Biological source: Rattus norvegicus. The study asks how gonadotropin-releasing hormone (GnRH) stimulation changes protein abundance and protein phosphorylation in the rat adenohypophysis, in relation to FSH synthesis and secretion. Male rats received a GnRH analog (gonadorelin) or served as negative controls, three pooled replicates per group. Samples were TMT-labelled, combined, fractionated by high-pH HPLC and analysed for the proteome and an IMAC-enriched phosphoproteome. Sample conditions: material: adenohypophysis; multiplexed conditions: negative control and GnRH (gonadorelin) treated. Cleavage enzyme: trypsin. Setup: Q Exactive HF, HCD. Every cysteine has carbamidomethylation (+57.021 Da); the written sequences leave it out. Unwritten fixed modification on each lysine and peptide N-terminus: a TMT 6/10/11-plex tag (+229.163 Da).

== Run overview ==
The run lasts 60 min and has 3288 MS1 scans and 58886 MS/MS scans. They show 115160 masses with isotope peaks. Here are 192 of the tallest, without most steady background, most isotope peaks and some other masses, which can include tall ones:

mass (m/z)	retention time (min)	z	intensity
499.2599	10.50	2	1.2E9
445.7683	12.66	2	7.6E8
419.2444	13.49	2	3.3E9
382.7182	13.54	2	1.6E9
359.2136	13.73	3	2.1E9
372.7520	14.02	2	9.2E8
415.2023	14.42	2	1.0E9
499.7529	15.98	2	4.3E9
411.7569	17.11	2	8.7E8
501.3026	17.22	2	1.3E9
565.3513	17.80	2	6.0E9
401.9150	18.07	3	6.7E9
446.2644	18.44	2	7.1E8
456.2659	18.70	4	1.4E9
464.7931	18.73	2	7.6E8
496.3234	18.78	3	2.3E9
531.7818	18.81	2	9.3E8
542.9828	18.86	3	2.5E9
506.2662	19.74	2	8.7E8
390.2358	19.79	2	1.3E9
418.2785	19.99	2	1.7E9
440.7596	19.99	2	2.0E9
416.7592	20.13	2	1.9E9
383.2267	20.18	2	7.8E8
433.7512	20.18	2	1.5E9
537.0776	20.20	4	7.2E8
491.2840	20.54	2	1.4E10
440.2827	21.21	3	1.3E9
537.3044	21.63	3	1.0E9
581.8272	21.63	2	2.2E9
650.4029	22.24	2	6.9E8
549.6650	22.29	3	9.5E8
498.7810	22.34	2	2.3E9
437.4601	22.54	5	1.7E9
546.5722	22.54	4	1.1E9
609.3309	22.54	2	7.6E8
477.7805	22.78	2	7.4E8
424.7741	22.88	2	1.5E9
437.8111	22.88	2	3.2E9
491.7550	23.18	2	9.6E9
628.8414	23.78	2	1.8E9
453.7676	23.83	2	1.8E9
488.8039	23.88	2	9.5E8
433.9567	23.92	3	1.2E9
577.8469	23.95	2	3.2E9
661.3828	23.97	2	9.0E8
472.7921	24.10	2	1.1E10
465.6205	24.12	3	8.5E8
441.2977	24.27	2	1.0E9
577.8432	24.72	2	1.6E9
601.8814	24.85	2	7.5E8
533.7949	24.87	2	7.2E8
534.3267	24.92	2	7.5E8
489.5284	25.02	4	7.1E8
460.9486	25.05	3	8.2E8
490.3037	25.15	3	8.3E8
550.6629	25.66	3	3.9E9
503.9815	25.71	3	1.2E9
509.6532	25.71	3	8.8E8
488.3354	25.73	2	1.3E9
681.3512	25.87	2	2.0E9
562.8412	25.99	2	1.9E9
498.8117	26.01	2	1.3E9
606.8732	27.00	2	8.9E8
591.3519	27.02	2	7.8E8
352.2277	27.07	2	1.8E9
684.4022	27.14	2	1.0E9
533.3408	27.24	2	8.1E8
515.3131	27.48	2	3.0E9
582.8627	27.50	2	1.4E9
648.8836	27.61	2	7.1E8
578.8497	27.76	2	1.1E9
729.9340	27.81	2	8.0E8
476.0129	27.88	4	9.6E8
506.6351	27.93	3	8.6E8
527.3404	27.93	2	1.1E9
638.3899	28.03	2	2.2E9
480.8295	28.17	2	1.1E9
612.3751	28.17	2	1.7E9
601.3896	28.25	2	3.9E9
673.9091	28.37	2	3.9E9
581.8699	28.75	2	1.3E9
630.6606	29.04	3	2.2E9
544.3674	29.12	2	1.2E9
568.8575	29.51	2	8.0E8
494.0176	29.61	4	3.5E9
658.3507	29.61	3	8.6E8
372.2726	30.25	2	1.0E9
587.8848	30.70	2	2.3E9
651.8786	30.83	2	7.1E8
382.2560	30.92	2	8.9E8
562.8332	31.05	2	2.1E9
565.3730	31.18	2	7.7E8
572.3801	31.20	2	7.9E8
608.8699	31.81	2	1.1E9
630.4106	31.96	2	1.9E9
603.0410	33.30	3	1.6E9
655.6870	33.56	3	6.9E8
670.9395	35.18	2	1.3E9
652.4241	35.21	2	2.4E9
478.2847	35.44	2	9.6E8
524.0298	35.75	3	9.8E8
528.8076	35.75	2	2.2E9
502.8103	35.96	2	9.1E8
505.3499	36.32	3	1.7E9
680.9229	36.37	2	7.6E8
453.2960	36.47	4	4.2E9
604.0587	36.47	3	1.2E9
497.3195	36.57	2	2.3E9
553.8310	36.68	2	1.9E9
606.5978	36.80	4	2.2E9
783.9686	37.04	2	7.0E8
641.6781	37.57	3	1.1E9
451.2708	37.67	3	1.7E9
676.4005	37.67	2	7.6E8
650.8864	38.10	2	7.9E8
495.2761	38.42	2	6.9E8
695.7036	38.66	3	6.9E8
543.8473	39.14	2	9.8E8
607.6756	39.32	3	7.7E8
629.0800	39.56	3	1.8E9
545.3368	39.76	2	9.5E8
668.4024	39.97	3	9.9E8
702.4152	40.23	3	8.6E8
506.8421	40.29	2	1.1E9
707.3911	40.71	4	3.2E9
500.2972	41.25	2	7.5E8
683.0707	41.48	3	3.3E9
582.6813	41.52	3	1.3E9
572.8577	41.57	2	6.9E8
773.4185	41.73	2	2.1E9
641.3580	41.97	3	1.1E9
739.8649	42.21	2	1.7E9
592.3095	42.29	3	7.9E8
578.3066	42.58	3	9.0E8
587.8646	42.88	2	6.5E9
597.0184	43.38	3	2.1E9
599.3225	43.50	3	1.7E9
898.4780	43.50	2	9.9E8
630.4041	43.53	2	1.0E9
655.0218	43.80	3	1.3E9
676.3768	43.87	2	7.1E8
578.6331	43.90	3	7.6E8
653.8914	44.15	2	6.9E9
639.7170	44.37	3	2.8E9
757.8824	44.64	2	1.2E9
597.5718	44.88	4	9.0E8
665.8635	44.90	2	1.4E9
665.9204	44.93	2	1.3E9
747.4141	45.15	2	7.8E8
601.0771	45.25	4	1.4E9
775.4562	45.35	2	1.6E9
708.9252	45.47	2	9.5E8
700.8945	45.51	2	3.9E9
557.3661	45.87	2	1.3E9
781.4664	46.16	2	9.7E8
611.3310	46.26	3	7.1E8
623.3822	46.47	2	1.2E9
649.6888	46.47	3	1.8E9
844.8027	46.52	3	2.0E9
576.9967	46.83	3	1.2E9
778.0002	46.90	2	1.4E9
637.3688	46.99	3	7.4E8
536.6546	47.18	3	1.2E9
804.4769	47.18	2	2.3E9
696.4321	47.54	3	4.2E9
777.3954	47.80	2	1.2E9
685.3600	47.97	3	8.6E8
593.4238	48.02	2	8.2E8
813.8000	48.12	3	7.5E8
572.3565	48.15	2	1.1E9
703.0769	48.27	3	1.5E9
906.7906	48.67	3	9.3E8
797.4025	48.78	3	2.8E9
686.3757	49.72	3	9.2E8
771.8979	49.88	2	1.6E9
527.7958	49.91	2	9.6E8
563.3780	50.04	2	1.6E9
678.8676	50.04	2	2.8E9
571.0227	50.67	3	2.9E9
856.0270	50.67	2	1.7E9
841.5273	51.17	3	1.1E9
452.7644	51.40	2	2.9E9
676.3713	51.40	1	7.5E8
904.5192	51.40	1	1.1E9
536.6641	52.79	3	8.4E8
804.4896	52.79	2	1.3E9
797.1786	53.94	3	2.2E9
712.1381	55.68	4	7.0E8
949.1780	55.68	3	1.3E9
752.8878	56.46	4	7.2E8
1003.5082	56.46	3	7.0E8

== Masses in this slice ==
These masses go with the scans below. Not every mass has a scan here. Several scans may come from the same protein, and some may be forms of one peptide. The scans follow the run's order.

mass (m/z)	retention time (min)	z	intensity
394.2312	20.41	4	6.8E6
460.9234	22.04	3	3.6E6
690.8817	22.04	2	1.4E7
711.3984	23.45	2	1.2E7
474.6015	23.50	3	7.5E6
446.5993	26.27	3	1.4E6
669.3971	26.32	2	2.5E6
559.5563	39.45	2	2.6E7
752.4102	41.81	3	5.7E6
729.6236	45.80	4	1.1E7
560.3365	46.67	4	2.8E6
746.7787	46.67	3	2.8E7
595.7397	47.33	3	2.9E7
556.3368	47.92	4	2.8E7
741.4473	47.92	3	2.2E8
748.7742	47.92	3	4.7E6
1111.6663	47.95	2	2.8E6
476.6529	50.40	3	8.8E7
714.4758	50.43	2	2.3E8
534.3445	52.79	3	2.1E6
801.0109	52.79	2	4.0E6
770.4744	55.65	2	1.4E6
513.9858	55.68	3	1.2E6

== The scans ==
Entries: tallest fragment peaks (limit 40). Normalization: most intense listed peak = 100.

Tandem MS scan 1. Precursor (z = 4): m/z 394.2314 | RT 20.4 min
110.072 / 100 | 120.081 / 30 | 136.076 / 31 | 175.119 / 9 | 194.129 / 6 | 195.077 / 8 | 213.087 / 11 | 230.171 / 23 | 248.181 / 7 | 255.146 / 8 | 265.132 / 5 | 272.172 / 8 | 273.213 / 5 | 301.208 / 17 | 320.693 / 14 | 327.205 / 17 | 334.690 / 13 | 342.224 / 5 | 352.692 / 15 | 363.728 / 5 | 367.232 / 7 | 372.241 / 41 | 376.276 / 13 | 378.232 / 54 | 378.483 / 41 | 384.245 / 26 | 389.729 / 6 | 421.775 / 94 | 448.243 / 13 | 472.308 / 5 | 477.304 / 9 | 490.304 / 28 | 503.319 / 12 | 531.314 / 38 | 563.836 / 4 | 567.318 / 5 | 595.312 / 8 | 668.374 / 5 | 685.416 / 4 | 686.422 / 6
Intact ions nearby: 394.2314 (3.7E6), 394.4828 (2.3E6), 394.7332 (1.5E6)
Sequence: AM[Oxidation]FHVNKPR (99%)
Source protein: Fetuin-B (Fetub, Q9QX79)
Fragment ions: 175.12 y1; 272.17 y2; 372.24 y4^2; 421.78 y5^2; 490.30 y6^2; 327.21 y6^3; 563.84 y7^2; 301.21 b1; 448.24 b2; 595.31 b3; 255.15 y2-17; 363.73 y4-17^2; 384.25 b2-64; 531.31 b3-64; 668.37 b4-64; 273.21 a1; 567.32 a3; 378.23 prec-64^4; 389.73 prec-18^4; 472.31 int NK; 110.07 imm(H); 120.08 imm(F); 230.17 whole tag; 378.48 prec-64^4+i

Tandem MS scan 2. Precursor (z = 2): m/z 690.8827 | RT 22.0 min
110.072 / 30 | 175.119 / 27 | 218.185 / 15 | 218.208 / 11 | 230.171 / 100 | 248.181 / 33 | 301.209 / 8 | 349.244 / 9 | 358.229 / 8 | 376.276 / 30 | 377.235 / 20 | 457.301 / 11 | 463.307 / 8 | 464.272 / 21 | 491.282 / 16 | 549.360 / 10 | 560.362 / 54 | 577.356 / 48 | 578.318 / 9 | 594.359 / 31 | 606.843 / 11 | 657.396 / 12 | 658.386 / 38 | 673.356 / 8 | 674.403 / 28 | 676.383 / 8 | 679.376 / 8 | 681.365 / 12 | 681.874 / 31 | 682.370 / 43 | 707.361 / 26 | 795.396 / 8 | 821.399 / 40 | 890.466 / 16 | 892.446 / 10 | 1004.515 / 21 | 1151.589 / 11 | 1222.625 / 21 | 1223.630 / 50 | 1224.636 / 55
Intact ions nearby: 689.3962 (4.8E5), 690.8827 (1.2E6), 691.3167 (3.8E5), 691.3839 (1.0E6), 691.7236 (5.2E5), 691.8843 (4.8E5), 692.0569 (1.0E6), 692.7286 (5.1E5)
Sequence: FNSENPSK (99%)
Source protein: Fetuin-B (Fetub, Q9QX79)
Fragment ions: 376.28 y1; 463.31 y2; 560.36 y3; 674.40 y4; 890.47 y6; 1004.52 y7; 377.24 b1; 491.28 b2; 578.32 b3; 707.36 b4; 821.40 b5; 349.24 a1; 681.87 prec-18^2; 682.37 prec-17^2; 230.17 whole tag

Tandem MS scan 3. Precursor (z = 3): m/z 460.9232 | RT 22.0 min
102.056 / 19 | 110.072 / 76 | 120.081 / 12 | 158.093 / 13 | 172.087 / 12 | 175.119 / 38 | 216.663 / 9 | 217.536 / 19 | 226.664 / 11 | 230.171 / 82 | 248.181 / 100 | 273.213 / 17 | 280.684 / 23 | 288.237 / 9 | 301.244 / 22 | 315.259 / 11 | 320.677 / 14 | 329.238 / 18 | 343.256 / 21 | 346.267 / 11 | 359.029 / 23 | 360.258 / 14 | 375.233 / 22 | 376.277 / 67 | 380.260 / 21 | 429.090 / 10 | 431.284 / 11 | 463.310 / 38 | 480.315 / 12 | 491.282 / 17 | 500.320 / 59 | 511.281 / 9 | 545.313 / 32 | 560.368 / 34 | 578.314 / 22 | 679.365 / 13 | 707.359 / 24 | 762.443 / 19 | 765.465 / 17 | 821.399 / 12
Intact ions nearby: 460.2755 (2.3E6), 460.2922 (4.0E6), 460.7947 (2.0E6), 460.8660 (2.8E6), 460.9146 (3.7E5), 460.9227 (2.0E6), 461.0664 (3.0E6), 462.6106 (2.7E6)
The same neutral mass as scan 2, in a different charge state and at about the same time. Shared peaks include that scan's b2, b3, b4, b5, y1, y2 and y3.
Sequence: FNSENPSK (99%)
Source protein: Fetuin-B (Fetub, Q9QX79)
Fragment ions: 376.28 y1; 463.31 y2; 560.37 y3; 280.68 y3^2; 491.28 b2; 578.31 b3; 707.36 b4; 821.40 b5; 679.37 a4; 102.06 imm(E); 120.08 imm(F); 230.17 whole tag

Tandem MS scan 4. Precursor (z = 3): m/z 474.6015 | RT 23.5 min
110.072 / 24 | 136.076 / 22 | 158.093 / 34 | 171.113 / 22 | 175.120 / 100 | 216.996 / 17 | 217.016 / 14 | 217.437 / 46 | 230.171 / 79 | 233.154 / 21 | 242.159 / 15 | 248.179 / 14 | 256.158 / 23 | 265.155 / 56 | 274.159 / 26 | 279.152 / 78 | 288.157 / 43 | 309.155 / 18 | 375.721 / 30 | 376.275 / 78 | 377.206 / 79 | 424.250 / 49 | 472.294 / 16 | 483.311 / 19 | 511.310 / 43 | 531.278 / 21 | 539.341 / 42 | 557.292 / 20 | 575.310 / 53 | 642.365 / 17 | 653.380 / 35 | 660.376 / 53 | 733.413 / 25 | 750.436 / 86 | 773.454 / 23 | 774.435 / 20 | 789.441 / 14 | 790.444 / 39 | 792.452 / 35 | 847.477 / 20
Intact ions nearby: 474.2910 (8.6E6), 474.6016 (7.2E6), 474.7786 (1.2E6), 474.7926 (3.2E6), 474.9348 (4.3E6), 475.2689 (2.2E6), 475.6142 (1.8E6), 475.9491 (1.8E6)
Sequence: M[Oxidation]PTPPNYK (99%)
Source protein: Transketolase (Tkt, P50137)
Fragment ions: 376.28 y1; 539.34 y2; 653.38 y3; 750.44 y4; 375.72 y4^2; 847.48 y5; 424.25 y5^2; 377.21 b1; 575.31 b3; 733.41 y4-17; 511.31 b3-64; 557.29 b3-18; 309.16 int PPN; 136.08 imm(Y); 230.17 whole tag

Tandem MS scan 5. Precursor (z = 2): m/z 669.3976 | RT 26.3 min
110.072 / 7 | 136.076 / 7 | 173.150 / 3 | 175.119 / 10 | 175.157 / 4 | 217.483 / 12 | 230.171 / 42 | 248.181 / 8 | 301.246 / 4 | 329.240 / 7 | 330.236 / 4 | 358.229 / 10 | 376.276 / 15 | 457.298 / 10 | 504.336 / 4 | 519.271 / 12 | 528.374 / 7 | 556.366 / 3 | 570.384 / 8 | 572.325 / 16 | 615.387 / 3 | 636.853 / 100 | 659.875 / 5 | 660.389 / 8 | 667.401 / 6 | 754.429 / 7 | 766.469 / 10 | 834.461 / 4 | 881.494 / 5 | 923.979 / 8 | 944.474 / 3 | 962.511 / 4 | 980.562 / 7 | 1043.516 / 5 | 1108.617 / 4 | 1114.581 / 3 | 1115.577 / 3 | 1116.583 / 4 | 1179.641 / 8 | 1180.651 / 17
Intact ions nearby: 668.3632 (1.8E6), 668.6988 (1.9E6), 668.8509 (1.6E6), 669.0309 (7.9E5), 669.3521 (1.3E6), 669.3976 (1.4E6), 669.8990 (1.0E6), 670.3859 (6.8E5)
Sequence: QVDVYQK (99%)
Source protein: Transketolase (Tkt, P50137)
Fragment ions: 376.28 y1; 504.34 y2; 667.40 y3; 766.47 y4; 881.49 y5; 980.56 y6; 358.23 b1; 457.30 b2; 572.33 b3; 834.46 b5; 962.51 b6; 330.24 a1; 660.39 prec-18^2; 136.08 imm(Y); 230.17 whole tag

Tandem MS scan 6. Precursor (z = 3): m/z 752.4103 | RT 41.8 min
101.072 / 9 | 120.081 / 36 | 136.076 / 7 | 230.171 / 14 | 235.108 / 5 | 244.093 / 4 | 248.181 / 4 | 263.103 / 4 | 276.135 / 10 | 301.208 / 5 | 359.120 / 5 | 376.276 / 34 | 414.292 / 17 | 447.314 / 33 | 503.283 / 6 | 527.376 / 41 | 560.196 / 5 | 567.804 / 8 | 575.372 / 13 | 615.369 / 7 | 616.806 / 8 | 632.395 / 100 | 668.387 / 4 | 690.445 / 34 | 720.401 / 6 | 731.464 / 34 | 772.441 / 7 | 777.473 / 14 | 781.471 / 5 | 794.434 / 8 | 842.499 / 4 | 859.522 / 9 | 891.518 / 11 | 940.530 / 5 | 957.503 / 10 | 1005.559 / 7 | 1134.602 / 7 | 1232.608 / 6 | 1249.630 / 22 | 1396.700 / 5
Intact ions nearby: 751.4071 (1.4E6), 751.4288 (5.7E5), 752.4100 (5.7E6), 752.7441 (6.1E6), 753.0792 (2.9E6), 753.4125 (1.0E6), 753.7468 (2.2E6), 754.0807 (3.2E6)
Sequence: AIIYSNNEDFQVGQAK (99%)
Source protein: Transketolase (Tkt, P50137)
Fragment ions: 376.28 y1; 447.31 y2; 575.37 y3; 632.40 y4; 731.46 y5; 859.52 y6; 301.21 b1; 414.29 b2; 527.38 b3; 690.45 b4; 777.47 b5; 891.52 b6; 1005.56 b7; 1134.60 b8; 1249.63 b9; 1396.70 b10; 615.37 y4-17; 842.50 y6-17; 1232.61 b9-17; 235.11 int DF-28; 244.09 int NE; 263.10 int DF; 276.14 int FQ; 359.12 int NED; 101.07 imm(Q); 120.08 imm(F); 136.08 imm(Y); 230.17 whole tag

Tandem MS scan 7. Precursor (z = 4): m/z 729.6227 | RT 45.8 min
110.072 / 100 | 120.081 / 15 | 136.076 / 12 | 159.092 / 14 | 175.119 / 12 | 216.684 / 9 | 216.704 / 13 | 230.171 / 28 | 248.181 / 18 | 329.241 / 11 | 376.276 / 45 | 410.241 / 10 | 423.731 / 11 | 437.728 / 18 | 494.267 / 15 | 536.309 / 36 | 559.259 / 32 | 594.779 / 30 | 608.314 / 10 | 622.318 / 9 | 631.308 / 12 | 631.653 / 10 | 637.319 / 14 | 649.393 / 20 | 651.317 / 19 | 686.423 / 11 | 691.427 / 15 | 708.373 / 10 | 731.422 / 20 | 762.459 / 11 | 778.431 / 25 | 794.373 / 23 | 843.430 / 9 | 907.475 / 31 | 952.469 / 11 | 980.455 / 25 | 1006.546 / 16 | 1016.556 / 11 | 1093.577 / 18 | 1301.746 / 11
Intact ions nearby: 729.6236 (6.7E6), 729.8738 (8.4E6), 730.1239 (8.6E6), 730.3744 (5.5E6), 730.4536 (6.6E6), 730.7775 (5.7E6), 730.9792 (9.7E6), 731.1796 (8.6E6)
Sequence: CEAFGWHAIIVDGHSVEELCK (99%)
Source protein: Transketolase (Tkt, P50137)
Fragment ions: 376.28 y1; 536.31 y2; 649.39 y3; 778.43 y4; 907.48 y5; 1006.55 y6; 1093.58 y7; 794.37 b5; 980.46 b6; 559.26 b7^2; 594.78 b8^2; 651.32 b9^2; 843.43 b13^2; 637.32 b15^3; 110.07 imm(H); 120.08 imm(F); 159.09 imm(W); 230.17 whole tag

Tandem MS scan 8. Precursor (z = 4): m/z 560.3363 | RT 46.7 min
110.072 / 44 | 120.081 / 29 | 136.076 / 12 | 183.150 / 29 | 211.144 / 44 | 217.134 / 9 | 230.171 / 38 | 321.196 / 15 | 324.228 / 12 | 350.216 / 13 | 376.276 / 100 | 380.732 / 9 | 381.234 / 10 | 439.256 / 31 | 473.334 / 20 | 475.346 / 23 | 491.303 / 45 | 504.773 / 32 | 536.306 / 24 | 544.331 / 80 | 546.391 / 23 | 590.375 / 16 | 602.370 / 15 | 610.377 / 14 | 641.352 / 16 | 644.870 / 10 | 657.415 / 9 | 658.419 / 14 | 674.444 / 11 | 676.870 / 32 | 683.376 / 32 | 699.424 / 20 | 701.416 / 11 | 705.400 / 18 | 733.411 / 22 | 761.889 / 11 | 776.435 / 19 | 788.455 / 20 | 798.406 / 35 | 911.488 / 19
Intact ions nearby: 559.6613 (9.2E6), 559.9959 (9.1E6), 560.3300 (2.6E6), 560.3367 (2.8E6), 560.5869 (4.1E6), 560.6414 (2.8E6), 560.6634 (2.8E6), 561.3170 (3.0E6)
Sequence: M[Oxidation]FGIDKDAIVQAVK (99%)
Source protein: Transketolase (Tkt, P50137)
Fragment ions: 376.28 y1; 475.35 y2; 546.39 y3; 674.44 y4; 641.35 b7^2; 676.87 b8^2; 733.41 b9^2; 657.42 y4-17; 544.33 int KDA; 120.08 imm(F); 230.17 whole tag

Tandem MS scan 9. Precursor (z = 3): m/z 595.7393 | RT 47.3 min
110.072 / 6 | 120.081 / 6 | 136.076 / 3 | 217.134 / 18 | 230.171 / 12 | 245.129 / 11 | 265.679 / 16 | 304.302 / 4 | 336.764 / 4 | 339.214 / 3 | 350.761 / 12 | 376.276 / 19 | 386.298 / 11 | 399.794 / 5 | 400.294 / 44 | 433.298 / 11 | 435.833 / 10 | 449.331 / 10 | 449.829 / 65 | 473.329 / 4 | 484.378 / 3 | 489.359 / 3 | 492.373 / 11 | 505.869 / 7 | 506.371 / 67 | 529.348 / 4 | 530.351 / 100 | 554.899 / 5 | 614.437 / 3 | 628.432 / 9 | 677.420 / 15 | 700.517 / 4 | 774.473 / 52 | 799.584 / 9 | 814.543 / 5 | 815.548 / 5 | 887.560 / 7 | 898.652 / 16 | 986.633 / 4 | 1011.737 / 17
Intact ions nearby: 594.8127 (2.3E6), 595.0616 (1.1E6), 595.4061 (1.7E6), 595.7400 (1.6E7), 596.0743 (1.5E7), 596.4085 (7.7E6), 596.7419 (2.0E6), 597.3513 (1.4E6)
Sequence: KLVVLPFPGK (99%)
Source protein: Fetuin-B (Fetub, Q9QX79)
Fragment ions: 376.28 y1; 433.30 y2; 530.35 y3; 265.68 y3^2; 677.42 y4; 339.21 y4^2; 774.47 y5; 887.56 y6; 986.63 y7; 700.52 b2; 350.76 b2^2; 799.58 b3; 400.29 b3^2; 898.65 b4; 449.83 b4^2; 1011.74 b5; 506.37 b5^2; 554.90 b6^2; 628.43 b7^2; 217.13 int PF-28; 245.13 int PF; 120.08 imm(F); 230.17 whole tag

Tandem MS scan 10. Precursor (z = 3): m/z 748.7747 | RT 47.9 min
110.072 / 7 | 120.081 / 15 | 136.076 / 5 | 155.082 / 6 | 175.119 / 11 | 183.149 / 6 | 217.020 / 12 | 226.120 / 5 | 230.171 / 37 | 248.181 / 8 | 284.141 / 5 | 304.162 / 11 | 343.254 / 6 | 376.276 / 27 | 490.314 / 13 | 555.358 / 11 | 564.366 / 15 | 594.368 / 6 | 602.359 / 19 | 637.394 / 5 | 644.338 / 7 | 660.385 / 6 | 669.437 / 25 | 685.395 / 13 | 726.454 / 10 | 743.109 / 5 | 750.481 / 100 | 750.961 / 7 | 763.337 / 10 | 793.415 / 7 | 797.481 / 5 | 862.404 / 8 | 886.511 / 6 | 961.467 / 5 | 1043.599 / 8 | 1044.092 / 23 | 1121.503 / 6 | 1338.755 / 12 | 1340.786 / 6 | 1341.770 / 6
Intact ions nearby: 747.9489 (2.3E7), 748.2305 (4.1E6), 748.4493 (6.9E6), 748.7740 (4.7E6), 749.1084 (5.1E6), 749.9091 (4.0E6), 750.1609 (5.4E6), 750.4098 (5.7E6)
Sequence: MFGIDKDAIVQAVK with a sodium ion in place of a proton (+21.982 Da); the site is not settled (35%)
Source protein: Transketolase (Tkt, P50137), if the peptide is right
Fragment ions: 376.28 y1; 726.45 y9^2; 793.42 b5; 644.34 b7^2; 660.39 b4-18; 743.11 prec-17^3; 120.08 imm(F); 230.17 whole tag

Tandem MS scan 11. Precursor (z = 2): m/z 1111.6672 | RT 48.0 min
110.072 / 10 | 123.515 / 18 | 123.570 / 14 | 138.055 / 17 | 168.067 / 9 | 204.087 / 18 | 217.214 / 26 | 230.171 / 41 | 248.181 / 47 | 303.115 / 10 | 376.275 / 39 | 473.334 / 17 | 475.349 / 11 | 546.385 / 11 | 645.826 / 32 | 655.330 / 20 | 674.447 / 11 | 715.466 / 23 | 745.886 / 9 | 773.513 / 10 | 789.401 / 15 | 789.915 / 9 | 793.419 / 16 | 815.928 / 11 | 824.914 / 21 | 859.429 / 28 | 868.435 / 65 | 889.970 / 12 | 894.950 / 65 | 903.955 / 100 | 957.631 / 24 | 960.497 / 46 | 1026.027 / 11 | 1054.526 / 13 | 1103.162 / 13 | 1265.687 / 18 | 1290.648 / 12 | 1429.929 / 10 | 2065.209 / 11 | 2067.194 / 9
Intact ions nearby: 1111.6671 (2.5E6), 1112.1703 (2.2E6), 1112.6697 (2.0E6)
Against scan 8, the neutral mass is about 16.00 Da lighter. The peaks in common include scan 8's y1, y2, y3 and y4.
Sequence: MFGIDKDAIVQAVK (99%)
Source protein: Transketolase (Tkt, P50137)
Fragment ions: 376.28 y1; 475.35 y2; 546.39 y3; 674.45 y4; 773.51 y5; 957.63 y7; 1429.93 y9; 715.47 y9^2; 793.42 b5; 1265.69 b7; 1103.16 prec-17^2; 230.17 whole tag

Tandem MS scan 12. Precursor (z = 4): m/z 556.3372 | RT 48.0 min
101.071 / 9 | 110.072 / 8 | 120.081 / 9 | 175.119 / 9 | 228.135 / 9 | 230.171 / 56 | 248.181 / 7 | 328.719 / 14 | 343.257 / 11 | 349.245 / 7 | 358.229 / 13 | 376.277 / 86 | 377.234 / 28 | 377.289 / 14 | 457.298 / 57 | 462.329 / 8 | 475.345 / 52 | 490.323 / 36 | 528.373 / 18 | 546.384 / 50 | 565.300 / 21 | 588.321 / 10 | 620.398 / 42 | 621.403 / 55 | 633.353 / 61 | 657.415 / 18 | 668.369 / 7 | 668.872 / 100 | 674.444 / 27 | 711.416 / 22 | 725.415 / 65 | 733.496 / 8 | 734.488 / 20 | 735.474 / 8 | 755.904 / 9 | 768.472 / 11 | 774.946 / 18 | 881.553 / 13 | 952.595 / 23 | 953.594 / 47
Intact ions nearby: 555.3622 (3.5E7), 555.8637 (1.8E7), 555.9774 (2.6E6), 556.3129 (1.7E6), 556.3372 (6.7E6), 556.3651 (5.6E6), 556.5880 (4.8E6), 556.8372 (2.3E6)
Same neutral mass as scan 11, in a different charge state and at about the same time. The peaks in common include that scan's y1, y2, y3 and y4.
Sequence: MFGIDKDAIVQAVK (99%)
Source protein: Transketolase (Tkt, P50137)
Fragment ions: 376.28 y1; 475.35 y2; 546.38 y3; 674.44 y4; 565.30 b3; 633.35 b7^2; 668.87 b8^2; 725.42 b9^2; 774.95 b10^2; 528.37 y3-18; 657.42 y4-17; 228.14 int VQ; 588.32 int DKD; 101.07 imm(Q); 120.08 imm(F); 230.17 whole tag

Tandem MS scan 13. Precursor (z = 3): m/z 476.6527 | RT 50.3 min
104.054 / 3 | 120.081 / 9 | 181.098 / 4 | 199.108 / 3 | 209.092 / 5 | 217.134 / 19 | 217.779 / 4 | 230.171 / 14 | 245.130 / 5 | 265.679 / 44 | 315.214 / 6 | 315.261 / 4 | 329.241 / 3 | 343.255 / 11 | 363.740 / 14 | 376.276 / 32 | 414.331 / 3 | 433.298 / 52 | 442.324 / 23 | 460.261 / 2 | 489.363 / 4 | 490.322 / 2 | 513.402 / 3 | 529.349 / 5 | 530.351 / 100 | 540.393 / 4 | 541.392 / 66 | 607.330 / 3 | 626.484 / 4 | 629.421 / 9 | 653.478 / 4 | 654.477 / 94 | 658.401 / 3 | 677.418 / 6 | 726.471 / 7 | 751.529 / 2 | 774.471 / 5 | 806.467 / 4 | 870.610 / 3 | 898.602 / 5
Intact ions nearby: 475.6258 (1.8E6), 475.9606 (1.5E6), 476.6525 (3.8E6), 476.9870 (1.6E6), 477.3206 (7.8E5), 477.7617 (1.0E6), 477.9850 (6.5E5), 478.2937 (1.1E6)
Compared with scan 9, the neutral mass is about 357.26 Da lighter. Recurring here: scan 9's y1, y2, y3, y3^2, y4 and y5. Shifted by that mass: scan 9's b2 to 343.26 (b1 here), b3 to 442.32 (b2 here), b4 to 541.39 (b3 here), b5 to 654.48 (b4 here).
Sequence: LVVLPFPGK (99%)
Source protein: Fetuin-B (Fetub, Q9QX79)
Fragment ions: 376.28 y1; 433.30 y2; 530.35 y3; 265.68 y3^2; 677.42 y4; 774.47 y5; 343.26 b1; 442.32 b2; 541.39 b3; 654.48 b4; 751.53 b5; 898.60 b6; 315.26 a1; 414.33 a2; 513.40 a3; 626.48 a4; 217.13 int PF-28; 245.13 int PF; 120.08 imm(F); 230.17 whole tag

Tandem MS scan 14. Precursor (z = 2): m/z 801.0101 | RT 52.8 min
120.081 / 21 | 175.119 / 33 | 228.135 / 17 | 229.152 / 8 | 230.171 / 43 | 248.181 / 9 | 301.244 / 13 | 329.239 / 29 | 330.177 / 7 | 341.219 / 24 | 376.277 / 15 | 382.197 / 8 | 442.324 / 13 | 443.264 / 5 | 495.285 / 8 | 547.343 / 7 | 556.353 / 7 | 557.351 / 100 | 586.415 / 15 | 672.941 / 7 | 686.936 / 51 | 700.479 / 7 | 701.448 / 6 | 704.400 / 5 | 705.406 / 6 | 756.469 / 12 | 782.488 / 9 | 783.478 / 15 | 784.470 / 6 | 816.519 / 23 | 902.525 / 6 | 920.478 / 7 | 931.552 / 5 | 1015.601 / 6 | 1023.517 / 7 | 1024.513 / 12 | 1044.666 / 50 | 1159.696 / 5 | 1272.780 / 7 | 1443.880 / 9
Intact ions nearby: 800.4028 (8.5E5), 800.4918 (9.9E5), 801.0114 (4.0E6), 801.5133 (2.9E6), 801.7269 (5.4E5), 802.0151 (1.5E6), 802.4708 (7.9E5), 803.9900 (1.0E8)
Sequence: VLDPFTIKPL (95%)
Source protein: Transketolase (Tkt, P50137)
Fragment ions: 229.15 y2; 586.42 y3; 1044.67 y7; 1159.70 y8; 1272.78 y9; 329.24 b1; 442.32 b2; 557.35 b3; 902.53 b6; 1015.60 b7; 686.94 b8^2; 301.24 a1; 816.52 int PFTIK; 120.08 imm(F); 230.17 whole tag

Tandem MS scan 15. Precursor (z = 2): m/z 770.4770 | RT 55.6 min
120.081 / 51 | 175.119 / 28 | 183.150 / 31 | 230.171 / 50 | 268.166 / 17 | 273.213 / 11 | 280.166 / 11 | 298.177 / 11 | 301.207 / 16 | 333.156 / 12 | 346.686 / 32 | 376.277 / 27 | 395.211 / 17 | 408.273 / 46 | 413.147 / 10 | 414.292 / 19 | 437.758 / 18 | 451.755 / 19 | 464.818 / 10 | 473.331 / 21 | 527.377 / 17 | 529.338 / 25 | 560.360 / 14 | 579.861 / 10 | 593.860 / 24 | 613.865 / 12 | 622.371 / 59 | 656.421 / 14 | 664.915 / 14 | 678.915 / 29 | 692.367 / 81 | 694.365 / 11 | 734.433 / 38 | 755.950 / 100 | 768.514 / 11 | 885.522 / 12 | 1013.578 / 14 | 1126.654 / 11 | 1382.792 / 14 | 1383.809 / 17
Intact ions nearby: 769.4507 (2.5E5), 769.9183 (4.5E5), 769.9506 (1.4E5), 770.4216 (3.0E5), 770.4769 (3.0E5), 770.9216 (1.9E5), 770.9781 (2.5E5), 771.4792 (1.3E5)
Sequence: ALIQLLAAAAAER (90%)
Source protein: Poly(ADP-ribose) glycohydrolase (Parg, Q9QYM2)
Fragment ions: 175.12 y1; 885.52 y9; 1013.58 y10; 1126.65 y11; 301.21 b1; 414.29 b2; 527.38 b3; 768.51 b5; 273.21 a1; 230.17 whole tag

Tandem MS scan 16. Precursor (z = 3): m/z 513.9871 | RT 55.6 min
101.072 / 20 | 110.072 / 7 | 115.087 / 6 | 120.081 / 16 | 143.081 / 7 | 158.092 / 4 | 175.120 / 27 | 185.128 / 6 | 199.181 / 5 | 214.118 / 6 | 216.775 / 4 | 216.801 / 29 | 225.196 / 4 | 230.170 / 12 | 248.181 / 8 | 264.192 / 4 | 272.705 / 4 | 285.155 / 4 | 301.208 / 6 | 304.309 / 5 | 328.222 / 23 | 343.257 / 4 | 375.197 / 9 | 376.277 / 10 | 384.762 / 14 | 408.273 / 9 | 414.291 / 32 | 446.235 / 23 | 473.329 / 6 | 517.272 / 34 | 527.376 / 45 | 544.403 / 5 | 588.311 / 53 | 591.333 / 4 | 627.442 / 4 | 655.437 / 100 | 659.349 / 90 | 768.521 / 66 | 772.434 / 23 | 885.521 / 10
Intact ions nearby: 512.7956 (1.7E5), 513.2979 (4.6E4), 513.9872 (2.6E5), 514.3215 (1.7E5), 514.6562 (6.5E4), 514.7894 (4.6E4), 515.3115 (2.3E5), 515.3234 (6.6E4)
The same neutral mass as scan 15, in a different charge state and at about the same time. Recurring here: that scan's b1, b2, b3, b5, y1 and y9.
Sequence: ALIQLLAAAAAER (99%)
Source protein: Poly(ADP-ribose) glycohydrolase (Parg, Q9QYM2)
Fragment ions: 175.12 y1; 375.20 y3; 446.24 y4; 517.27 y5; 588.31 y6; 659.35 y7; 772.43 y8; 885.52 y9; 301.21 b1; 414.29 b2; 527.38 b3; 655.44 b4; 768.52 b5; 158.09 y1-17; 627.44 a4; 115.09 int AA-28; 143.08 int AA; 185.13 int LA; 214.12 int AAA; 285.16 int AAAA; 101.07 imm(Q); 230.17 whole tag

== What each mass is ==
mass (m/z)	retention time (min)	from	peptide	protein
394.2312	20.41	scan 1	AM[Oxidation]FHVNKPR	Fetub
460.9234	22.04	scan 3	FNSENPSK	Fetub
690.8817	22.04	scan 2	FNSENPSK	Fetub
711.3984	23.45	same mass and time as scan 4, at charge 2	M[Oxidation]PTPPNYK	Tkt
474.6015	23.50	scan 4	M[Oxidation]PTPPNYK	Tkt
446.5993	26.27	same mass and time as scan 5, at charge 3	QVDVYQK	Tkt
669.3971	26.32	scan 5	QVDVYQK	Tkt
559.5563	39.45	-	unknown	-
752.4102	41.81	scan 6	AIIYSNNEDFQVGQAK	Tkt
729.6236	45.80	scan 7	CEAFGWHAIIVDGHSVEELCK	Tkt
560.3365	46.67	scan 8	M[Oxidation]FGIDKDAIVQAVK	Tkt
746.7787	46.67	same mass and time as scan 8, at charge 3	M[Oxidation]FGIDKDAIVQAVK	Tkt
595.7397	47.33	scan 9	KLVVLPFPGK	Fetub
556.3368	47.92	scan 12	MFGIDKDAIVQAVK	Tkt
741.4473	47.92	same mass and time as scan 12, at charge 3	MFGIDKDAIVQAVK	Tkt
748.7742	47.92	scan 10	MFGIDKDAIVQAVK, carrying a sodium ion in place of a proton (+21.982 Da) at an undetermined site (only a guess)	Tkt, if the peptide is right
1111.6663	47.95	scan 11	MFGIDKDAIVQAVK	Tkt
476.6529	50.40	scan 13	LVVLPFPGK	Fetub
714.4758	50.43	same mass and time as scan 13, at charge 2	LVVLPFPGK	Fetub
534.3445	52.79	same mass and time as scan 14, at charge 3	VLDPFTIKPL	Tkt
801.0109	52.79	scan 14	VLDPFTIKPL	Tkt
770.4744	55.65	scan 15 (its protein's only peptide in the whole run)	ALIQLLAAAAAER	Parg (rests on one peptide)
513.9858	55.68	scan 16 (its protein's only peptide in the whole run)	ALIQLLAAAAAER	Parg (rests on one peptide)

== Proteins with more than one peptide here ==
- Scans 1, 2, 3, 9 and 13: 4 peptides of Fetuin-B (Fetub, Q9QX79). These scans cover residues 122-130, 179-186 and 353-362 of its 378 residues.
- Scans 4, 5, 6, 7, 8, 11, 12 and 14: 6 peptides of Transketolase (Tkt, P50137). These scans cover residues 198-204, 206-226, 303-310, 478-493, 531-540 and 604-617 of its 623 residues. Scan 10 may belong here too.